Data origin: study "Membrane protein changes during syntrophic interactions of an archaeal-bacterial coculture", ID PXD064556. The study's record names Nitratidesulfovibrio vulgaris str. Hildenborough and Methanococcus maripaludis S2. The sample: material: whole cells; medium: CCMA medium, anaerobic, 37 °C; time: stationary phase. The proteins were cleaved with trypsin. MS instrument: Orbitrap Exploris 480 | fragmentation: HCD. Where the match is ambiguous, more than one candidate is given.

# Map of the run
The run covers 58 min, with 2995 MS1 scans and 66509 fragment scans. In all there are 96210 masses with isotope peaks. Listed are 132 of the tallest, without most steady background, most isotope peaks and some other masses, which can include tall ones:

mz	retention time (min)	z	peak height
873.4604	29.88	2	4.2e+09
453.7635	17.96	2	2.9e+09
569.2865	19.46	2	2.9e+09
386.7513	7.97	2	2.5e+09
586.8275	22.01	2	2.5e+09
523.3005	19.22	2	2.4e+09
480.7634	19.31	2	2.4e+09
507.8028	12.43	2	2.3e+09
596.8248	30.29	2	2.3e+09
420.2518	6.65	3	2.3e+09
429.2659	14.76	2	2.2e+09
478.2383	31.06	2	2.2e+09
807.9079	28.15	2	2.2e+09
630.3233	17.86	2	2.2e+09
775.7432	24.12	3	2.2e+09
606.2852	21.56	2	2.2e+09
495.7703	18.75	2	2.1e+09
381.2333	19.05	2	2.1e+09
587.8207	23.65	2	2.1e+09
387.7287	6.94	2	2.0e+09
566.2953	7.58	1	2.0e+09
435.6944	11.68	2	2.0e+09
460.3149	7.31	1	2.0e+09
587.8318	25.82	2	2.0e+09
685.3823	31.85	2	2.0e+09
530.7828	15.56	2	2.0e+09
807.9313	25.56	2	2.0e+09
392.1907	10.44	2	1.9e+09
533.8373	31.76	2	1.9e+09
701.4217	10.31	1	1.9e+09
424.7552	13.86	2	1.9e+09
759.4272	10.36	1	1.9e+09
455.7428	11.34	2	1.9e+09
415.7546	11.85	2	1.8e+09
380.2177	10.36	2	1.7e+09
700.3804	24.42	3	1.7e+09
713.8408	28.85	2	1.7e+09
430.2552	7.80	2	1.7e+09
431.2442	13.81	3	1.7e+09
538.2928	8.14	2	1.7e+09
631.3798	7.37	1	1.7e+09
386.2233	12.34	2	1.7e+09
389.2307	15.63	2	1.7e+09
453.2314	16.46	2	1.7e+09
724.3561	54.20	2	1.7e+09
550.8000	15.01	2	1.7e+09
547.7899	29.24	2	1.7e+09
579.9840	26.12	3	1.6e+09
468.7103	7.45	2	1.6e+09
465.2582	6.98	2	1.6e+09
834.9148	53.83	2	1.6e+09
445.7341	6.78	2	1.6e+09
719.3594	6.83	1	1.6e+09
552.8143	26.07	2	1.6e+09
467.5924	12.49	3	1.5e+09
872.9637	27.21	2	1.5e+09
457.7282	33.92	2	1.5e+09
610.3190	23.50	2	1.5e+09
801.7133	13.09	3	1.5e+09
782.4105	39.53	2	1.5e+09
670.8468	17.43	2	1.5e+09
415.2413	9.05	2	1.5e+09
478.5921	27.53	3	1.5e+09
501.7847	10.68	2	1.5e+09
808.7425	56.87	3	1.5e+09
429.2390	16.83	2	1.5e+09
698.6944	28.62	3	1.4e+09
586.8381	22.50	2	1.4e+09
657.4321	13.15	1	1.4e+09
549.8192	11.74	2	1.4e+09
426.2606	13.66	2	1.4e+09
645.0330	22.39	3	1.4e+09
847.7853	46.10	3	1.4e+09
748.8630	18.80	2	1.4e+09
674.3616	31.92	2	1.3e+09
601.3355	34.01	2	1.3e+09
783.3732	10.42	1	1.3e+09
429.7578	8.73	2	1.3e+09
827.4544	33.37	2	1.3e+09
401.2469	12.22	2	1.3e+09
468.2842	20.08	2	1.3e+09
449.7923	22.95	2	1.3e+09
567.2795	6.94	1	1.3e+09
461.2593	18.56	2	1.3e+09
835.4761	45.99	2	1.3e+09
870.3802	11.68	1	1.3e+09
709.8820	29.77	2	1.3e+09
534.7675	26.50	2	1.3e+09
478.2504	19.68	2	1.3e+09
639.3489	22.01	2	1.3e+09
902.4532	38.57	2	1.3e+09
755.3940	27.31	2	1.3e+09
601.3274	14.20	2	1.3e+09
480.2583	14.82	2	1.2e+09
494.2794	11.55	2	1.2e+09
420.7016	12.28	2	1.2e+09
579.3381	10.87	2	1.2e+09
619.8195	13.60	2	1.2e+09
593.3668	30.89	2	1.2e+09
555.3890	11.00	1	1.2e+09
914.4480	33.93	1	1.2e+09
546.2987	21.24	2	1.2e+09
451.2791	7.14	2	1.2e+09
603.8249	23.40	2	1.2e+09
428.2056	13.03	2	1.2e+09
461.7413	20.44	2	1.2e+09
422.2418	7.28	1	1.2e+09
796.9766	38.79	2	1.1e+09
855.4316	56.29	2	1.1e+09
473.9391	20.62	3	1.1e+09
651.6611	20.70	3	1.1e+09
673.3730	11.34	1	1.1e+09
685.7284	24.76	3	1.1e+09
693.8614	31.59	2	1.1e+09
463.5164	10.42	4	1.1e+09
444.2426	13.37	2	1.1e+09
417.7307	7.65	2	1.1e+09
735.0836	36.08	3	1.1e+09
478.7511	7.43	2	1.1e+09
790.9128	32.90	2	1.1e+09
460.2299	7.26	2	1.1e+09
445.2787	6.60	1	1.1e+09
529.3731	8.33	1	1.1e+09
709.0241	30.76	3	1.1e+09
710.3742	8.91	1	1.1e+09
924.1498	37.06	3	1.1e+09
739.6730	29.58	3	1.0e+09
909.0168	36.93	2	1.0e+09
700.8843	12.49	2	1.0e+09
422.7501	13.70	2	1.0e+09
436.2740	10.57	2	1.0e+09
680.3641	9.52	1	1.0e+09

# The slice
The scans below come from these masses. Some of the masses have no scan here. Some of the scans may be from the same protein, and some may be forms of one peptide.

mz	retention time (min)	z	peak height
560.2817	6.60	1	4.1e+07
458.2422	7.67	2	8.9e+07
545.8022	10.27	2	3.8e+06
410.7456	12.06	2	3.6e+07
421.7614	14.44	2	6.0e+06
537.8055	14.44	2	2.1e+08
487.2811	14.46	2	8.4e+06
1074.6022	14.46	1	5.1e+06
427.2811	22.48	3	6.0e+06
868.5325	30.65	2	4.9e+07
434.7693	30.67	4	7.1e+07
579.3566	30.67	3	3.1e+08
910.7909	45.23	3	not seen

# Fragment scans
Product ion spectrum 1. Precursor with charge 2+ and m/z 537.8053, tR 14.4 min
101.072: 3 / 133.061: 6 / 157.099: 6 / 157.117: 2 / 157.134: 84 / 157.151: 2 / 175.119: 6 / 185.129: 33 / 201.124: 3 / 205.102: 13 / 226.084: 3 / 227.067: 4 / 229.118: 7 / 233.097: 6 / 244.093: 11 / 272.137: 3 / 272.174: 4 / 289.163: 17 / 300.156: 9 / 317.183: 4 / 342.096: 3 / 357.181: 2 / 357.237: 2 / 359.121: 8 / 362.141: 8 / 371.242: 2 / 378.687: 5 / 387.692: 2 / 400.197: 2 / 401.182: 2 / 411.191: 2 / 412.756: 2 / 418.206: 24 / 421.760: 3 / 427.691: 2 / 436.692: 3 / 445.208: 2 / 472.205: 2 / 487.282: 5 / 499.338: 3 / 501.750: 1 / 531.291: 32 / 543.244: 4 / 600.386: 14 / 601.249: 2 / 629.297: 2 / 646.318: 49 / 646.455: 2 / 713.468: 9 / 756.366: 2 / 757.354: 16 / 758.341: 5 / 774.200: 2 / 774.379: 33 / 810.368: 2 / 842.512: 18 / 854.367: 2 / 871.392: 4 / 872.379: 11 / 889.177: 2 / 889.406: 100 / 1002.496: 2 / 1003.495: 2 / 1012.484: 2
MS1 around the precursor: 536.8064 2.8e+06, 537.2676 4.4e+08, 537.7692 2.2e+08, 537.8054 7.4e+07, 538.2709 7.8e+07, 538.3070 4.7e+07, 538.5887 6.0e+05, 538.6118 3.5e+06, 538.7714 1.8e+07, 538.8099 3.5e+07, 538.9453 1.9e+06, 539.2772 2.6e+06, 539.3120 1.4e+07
Top hit: TMEITKVPR
Posterior probability: 90%
Fragment ions:
y1 175.119
a2 205.102
b2 233.097
y2 272.174
y6++ 357.237
b3 362.141
y3 371.242
y7-H2O++ 412.756
y7++ 421.760
y8++ 487.282
y4 499.338
y5 600.386
y6 713.468
y7 842.512
Likely interfering peptide: ALDQDIENR, 2+, precursor 537.27. Ions: b2 185.129, y2 289.163, b3 300.156, y3 418.206, y4 531.291, b5 543.244, y5 646.318, y6 774.379, y7 889.406, y8 1002.496

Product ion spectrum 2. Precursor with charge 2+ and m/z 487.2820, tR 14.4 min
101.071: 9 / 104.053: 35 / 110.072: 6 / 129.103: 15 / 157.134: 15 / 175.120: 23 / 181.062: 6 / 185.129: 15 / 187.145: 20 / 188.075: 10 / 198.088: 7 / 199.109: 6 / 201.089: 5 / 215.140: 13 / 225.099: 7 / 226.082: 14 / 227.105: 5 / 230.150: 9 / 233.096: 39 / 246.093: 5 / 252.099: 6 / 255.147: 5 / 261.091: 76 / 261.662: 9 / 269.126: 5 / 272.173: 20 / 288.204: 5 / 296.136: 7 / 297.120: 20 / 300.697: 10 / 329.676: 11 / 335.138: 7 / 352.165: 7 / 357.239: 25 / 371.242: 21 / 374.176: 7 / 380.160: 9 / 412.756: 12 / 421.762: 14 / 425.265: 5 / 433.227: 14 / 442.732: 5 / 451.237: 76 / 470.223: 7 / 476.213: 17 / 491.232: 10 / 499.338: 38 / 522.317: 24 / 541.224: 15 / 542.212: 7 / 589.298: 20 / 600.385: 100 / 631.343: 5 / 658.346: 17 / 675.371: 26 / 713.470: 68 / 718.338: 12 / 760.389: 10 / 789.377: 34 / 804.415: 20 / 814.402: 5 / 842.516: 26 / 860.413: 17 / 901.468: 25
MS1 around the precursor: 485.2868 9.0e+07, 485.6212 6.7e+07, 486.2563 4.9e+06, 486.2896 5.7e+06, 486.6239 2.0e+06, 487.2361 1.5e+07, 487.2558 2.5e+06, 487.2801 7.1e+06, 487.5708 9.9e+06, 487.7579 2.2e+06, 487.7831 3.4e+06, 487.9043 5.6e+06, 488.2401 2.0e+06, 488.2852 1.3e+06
Relative to scan 1, this peptide measures about 101.05 Da lighter. The two peak together, so the shorter may have broken off the longer in the ion source. Recurring here: scan 1's y2, y3, y4, y5, y6, y6++, y7 and y7++. Moved by the same mass: that scan's b3 to 261.091 (b2 here).
Top hit: MEITKVPR
Posterior probability: 99%
Fragment ions:
immonium M 104.053
y1 175.120
int(IT-CO) 187.145
int(IT) 215.140
int(TK) 230.150
a2 233.096
y2-NH3 255.147
b2 261.091
y2 272.173
y5++ 300.697
y6++ 357.239
y3 371.242
b3 374.176
y7-H2O++ 412.756
y7++ 421.762
y4 499.338
y5 600.385
y6 713.470
y7 842.516

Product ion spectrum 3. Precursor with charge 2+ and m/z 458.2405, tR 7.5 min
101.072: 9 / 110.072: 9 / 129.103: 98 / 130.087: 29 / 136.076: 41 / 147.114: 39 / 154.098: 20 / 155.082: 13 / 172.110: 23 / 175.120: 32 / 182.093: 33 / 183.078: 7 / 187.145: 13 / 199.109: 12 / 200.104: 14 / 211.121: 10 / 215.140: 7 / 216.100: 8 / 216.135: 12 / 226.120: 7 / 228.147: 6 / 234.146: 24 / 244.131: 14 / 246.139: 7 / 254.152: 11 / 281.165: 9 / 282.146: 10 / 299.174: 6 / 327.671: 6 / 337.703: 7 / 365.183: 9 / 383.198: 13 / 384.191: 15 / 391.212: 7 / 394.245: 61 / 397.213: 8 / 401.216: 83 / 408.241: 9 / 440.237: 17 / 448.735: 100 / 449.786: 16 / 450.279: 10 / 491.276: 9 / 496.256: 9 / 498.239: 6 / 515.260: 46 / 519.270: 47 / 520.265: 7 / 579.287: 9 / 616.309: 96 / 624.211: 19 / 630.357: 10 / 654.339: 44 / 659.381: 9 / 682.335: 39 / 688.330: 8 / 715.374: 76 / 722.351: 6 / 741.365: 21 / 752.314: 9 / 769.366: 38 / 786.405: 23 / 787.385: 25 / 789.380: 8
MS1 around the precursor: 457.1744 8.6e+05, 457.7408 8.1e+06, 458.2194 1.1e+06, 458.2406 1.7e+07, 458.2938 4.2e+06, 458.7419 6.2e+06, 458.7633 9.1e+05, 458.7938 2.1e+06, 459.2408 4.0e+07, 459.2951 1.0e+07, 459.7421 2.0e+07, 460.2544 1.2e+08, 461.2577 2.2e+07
Top hit: ARYQYSK
Posterior probability: 99%
Fragment ions:
immonium Q 101.072
y1-H2O 129.103
y1-NH3 130.087
immonium Y 136.076
y1 147.114
b2-NH3 211.121
y2-H2O 216.135
b2 228.147
y2 234.146
b3 391.212
y3 397.213
a4 491.276
b4 519.270
a5 654.339
b5 682.335
y5 688.330
b6 769.366

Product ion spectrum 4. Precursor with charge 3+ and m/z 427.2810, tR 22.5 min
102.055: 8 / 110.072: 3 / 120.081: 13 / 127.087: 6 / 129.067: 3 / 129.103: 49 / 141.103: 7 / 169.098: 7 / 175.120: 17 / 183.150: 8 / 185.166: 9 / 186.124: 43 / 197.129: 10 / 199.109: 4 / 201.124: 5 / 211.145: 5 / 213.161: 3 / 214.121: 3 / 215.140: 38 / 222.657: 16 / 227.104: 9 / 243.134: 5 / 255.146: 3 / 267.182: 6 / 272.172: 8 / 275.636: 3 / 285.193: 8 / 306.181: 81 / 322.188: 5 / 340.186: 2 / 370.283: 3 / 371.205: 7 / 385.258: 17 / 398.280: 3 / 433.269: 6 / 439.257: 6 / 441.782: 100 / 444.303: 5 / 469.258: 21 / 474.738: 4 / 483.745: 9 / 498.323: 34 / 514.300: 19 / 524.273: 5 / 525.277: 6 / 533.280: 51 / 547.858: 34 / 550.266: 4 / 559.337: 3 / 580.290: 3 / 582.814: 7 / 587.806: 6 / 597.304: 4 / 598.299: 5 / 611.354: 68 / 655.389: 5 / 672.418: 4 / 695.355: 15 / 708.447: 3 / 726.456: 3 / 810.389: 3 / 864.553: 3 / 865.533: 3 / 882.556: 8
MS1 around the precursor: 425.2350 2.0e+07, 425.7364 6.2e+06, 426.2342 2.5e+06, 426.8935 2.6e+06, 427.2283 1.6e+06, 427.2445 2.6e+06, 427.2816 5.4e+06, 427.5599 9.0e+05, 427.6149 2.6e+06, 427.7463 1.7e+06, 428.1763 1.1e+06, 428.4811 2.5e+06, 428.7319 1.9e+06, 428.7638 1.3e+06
Top hit: GKVIPIIDLRR
Posterior probability: 99%
Fragment ions:
b2-NH3 169.098
y1 175.120
b2 186.124
y3++ 222.657
b3-H2O 267.182
b3 285.193
a4 370.283
b4 398.280
y7-NH3++ 433.269
int(PIID) 439.257
y7++ 441.782
y3 444.303
y8++ 498.323
y9++ 547.858
y4 559.337
y5-NH3 655.389
y5 672.418
int(PIIDLR) 708.447
y7-H2O 864.553
y7-NH3 865.533
y7 882.556

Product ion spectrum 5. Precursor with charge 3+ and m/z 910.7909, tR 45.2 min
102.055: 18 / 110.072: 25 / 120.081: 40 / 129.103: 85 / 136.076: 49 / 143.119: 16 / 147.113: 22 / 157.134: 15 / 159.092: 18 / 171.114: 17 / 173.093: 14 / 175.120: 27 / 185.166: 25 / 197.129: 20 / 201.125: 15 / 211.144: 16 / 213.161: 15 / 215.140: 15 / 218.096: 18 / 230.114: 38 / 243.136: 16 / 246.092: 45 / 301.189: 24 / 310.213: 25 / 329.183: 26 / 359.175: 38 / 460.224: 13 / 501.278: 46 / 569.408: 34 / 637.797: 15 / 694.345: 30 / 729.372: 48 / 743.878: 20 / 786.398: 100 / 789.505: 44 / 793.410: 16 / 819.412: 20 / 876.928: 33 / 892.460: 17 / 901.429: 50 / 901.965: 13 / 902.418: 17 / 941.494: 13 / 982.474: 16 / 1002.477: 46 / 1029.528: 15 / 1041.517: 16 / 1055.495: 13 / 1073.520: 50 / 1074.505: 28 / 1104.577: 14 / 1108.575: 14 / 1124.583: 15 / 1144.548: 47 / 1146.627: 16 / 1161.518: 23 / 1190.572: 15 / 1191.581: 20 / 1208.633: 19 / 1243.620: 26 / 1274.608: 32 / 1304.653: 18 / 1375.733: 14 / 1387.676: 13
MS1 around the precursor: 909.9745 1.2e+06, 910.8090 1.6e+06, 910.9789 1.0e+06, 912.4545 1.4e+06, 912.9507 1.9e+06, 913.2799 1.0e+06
Top hit: unidentified
Several fragments fit a peptide of similar m/z: NMITGAAQMDGAIIVVAATDGPMPQTR, 3+, precursor 910.46. Ions: y1 175.120, b2 246.092, b3 359.175, b4 460.224, y4 501.278, y6 729.372, y7 786.398, y11 1144.548, b14 1387.676

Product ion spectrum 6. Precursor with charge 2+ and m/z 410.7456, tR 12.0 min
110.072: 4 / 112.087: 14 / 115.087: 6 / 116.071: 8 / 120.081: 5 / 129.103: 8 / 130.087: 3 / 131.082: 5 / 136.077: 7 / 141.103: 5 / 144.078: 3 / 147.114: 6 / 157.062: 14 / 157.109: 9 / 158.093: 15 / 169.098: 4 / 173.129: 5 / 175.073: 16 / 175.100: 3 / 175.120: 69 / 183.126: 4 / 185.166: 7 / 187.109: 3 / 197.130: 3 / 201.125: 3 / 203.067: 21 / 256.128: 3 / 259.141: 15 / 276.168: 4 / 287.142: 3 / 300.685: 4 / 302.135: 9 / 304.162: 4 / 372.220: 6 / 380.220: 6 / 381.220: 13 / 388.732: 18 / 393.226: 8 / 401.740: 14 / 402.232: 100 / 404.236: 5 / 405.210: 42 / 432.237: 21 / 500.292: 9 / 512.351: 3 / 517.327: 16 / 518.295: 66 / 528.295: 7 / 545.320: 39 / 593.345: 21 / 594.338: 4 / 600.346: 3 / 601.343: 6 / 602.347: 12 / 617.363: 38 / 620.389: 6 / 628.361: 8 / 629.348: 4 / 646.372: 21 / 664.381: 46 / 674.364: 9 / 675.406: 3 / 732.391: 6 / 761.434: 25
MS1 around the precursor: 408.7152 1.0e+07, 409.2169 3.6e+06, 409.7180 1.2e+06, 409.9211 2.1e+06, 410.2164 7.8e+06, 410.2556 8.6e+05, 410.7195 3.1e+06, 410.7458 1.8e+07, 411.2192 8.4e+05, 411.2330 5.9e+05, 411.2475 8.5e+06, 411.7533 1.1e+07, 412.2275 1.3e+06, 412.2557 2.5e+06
Top hit: RAGFLTR
Posterior probability: 99%
Fragment ions:
immonium R-NH3 112.087
immonium F 120.081
y1-H2O 157.109
y1-NH3 158.093
y1 175.120
y2-NH3 259.141
y2 276.168
precursor-H2O++ 401.740
precursor-NH3++ 402.232
b4 432.237
a5 517.327
b5-NH3 528.295
b5 545.320
y5 593.345
b6-H2O 628.361
b6-NH3 629.348
b6 646.372
y6 664.381
Likely interfering peptide: SDVLTER, 2+, precursor 410.22. Ions: b2 203.067, b3 302.135, y2 304.162, y3 405.210, y4 518.295, y5 617.363, y6 732.391

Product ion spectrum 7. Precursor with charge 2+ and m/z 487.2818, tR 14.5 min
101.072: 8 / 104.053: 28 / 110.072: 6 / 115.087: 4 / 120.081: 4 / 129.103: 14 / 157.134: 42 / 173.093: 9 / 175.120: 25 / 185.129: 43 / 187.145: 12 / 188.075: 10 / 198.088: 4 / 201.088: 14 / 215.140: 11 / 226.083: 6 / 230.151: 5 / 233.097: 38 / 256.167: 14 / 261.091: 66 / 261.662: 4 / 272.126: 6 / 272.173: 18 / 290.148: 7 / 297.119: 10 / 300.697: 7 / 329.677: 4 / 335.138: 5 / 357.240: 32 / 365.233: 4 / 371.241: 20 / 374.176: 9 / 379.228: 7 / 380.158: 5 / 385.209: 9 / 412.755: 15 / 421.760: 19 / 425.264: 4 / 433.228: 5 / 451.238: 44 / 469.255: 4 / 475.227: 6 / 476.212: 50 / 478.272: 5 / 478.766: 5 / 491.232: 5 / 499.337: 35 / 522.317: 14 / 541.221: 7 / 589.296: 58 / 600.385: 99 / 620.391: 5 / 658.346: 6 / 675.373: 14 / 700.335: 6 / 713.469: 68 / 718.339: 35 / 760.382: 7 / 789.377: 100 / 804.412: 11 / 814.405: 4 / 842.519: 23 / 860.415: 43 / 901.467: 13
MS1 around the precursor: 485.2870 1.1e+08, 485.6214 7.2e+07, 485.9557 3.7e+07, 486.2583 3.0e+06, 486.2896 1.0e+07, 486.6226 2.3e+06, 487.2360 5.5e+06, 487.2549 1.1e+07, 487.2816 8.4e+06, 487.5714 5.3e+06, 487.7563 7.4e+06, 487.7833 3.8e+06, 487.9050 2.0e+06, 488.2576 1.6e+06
The same precursor as scan 2 and at about the same time. The peaks in common include that scan's y3, y4, y5, y5++, y6, y6++, y7 and y7++.
Top hit: MEITKVPR
Posterior probability: 99%
Fragment ions:
immonium M 104.053
y1 175.120
int(IT-CO) 187.145
int(IT) 215.140
int(TK) 230.151
a2 233.097
b2 261.091
y2 272.173
y5++ 300.697
y6++ 357.240
y3 371.241
b3 374.176
y7-H2O++ 412.755
y7++ 421.760
b4 475.227
precursor-H2O++ 478.272
precursor-NH3++ 478.766
y4 499.337
y5 600.385
y6 713.469
y7 842.519

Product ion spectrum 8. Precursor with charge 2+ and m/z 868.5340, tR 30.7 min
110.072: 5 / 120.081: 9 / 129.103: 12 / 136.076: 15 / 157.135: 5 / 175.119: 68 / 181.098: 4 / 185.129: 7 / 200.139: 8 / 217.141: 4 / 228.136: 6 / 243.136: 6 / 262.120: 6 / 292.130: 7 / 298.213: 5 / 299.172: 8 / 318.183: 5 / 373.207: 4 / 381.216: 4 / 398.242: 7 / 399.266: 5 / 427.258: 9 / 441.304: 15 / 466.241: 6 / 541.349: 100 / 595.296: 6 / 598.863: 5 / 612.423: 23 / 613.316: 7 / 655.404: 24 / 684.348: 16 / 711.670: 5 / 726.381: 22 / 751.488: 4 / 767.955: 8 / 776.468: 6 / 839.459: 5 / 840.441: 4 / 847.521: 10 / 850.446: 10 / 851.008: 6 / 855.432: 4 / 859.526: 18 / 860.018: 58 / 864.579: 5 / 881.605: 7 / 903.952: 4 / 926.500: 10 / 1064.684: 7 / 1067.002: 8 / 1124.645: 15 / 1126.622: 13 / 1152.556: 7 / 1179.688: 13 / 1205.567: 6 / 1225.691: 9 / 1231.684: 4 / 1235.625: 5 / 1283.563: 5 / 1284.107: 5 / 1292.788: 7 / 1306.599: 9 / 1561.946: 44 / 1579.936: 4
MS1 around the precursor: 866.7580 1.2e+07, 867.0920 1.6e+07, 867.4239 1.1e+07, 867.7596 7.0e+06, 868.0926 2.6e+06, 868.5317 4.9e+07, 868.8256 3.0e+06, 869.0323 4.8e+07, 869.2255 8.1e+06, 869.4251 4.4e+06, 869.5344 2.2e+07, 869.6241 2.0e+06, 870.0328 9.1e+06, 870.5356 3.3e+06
Top hit: ALLELDAELRPVLKR
Posterior probability: 99%
Fragment ions:
a2 157.135
y1 175.119
b2 185.129
int(LE) 243.136
b3 298.213
b4 427.258
y7++ 441.304
y9++ 541.349
y10++ 598.863
y5 612.423
y11++ 655.404
y6-NH3 751.488
y13-NH3++ 767.955
y13++ 776.468
precursor-H2O++ 859.526
precursor-NH3++ 860.018
y7-NH3 864.579
y7 881.605
b10 1124.645
y10-NH3 1179.688
y11-NH3 1292.788
b14 1561.946

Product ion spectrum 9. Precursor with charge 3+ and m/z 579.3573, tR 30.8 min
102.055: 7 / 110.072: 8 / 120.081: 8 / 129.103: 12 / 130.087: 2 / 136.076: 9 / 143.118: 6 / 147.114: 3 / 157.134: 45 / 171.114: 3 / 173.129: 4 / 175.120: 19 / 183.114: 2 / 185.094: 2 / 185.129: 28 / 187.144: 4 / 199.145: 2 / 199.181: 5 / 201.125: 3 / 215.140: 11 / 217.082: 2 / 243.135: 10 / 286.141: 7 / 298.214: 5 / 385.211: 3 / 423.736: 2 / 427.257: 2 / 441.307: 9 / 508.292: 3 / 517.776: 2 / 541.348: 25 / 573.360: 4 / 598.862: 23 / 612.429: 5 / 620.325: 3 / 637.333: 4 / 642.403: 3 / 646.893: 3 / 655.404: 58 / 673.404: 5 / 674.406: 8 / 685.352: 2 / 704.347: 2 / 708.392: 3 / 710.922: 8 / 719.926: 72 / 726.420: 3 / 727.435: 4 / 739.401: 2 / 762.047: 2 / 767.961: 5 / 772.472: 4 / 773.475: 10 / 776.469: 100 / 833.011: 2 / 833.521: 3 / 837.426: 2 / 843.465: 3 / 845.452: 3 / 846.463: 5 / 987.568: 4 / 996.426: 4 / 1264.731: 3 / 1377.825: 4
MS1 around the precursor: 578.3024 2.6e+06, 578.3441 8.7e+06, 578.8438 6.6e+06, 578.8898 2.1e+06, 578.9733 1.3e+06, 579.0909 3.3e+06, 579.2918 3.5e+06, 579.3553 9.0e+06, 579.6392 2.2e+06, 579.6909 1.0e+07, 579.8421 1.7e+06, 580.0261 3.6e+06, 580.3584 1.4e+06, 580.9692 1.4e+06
Same neutral mass as scan 8, at another charge and at about the same time. Recurring here: that scan's b3, b4, y1, y7++, y9++, y10++, y11++ and y13++.
Top hit: ALLELDAELRPVLKR
Posterior probability: 99%
Fragment ions:
immonium E 102.055
a2 157.134
y1 175.120
b2 185.129
int(LE-CO) 215.140
int(LE) 243.135
b3 298.214
b4 427.257
y7++ 441.307
y9++ 541.348
y10++ 598.862
y11-NH3++ 646.893
y11++ 655.404
b7-H2O 708.392
y12-H2O++ 710.922
y12++ 719.926
y13-NH3++ 767.961
b14-H2O++ 772.472
y13++ 776.469
y14++ 833.011

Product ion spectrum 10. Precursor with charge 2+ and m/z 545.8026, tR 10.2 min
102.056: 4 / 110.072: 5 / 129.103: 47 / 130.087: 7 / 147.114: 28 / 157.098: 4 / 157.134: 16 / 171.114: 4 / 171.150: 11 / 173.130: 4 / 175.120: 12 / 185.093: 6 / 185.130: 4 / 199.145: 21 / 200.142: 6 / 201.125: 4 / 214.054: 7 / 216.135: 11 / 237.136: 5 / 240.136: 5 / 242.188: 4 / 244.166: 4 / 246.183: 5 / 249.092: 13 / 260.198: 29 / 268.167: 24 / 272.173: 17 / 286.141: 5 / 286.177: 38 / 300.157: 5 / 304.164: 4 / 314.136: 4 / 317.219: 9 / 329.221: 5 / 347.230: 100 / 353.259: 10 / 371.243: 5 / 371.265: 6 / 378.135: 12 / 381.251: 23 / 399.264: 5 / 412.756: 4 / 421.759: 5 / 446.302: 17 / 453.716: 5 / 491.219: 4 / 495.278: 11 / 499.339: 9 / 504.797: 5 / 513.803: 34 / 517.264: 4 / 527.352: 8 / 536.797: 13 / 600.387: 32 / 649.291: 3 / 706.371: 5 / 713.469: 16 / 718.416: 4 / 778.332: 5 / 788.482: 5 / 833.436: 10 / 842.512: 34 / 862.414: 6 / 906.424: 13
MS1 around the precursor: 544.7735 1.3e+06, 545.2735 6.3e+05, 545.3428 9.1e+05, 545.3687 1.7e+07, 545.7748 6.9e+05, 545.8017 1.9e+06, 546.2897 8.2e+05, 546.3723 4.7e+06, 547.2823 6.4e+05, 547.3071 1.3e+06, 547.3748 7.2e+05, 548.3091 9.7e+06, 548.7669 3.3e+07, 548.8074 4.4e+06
Against scan 1, the neutral mass is about 15.99 Da heavier. Shared peaks include scan 1's y1, y2, y3, y4, y5, y6, y7 and y7++. Moved by the same mass, divided by the ion's charge: scan 1's b2 to 249.092, b3 to 378.135, y8++ to 495.278.
Top hit: TM[Oxidation]EITKVPR
Posterior probability: 99%
Fragment ions:
immonium E 102.056
y1 175.120
b2-CH4SO 185.093
b2 249.092
y2 272.173
b3-CH4SO 314.136
int(TKV) 329.221
y3 371.243
b3 378.135
y7-H2O++ 412.756
y7++ 421.759
b4 491.219
y8++ 495.278
y4 499.339
precursor-CH4SO++ 513.803
precursor-H2O++ 536.797
y5 600.387
y6 713.469
y7 842.512

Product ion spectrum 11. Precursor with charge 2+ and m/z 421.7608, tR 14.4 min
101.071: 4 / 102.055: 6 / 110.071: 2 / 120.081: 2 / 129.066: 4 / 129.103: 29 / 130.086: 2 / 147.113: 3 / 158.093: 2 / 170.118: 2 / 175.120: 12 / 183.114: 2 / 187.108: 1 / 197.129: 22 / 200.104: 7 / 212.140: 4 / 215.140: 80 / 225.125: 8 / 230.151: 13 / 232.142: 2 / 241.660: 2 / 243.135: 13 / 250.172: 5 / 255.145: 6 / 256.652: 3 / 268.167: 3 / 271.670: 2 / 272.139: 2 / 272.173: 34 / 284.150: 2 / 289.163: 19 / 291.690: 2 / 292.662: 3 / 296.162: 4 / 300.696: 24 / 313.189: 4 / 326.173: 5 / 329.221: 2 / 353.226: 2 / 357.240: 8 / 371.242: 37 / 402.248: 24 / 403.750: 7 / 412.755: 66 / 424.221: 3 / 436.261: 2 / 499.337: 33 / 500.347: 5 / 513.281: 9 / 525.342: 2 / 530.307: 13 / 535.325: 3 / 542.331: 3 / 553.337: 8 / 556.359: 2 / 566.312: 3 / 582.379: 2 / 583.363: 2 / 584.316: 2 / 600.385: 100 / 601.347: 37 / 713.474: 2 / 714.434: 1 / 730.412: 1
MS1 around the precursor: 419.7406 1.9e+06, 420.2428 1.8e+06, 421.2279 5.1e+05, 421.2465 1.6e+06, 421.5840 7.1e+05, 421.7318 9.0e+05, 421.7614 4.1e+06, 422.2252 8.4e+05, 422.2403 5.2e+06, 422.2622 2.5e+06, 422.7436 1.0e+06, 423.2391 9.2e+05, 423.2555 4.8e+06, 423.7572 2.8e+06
Compared with scan 7, the neutral mass is about 131.04 Da lighter. The two peak together, so the shorter may have broken off the longer in the ion source. Recurring here: that scan's y1, y2, y3, y4, y5, y5++, y6 and y6++. Shifted by that mass: scan 7's b3 to 243.135 (b2 here).
Top hit: EITKVPR
Posterior probability: 99%
Fragment ions:
a1 102.055
y1-NH3 158.093
y1 175.120
int(VP) 197.129
int(TK-H2O) 212.140
a2 215.140
b2-H2O 225.125
int(TK) 230.151
y4-NH3++ 241.660
b2 243.135
y4++ 250.172
y2-NH3 255.145
y2 272.173
y5-H2O++ 291.690
y5++ 300.696
b3-H2O 326.173
int(TKV) 329.221
y6++ 357.240
y3 371.242
precursor-H2O++ 412.755
y4 499.337
b5-H2O 553.337
y5-H2O 582.379
y5-NH3 583.363
y5 600.385
y6 713.474

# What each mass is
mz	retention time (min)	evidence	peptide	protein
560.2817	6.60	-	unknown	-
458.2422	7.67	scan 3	ARYQYSK	rpsI
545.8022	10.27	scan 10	TM[Oxidation]EITKVPR	cheW-2
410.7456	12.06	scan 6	RAGFLTR	rpsI
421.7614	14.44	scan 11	EITKVPR	cheW-2
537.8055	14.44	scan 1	TMEITKVPR	cheW-2
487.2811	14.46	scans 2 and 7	MEITKVPR	cheW-2
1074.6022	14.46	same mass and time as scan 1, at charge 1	TMEITKVPR	cheW-2
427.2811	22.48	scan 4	GKVIPIIDLRR	cheW-2
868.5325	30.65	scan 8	ALLELDAELRPVLKR	rpsI
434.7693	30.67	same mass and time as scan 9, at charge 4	ALLELDAELRPVLKR	rpsI
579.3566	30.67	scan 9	ALLELDAELRPVLKR	rpsI
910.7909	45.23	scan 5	unknown	-

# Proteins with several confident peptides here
- Scans 1, 2, 4, 7, 10 and 11: 4 peptides of Chemotaxis protein CheW (cheW-2, Q72AT6, Nitratidesulfovibrio vulgaris). These scans cover residues 38-46 and 59-69 of its 158 residues.
- Scans 3, 6, 8 and 9: 3 peptides of Small ribosomal subunit protein uS9 (rpsI, Q728T3, Nitratidesulfovibrio vulgaris). These scans cover residues 86-106 and 123-129 of its 130 residues.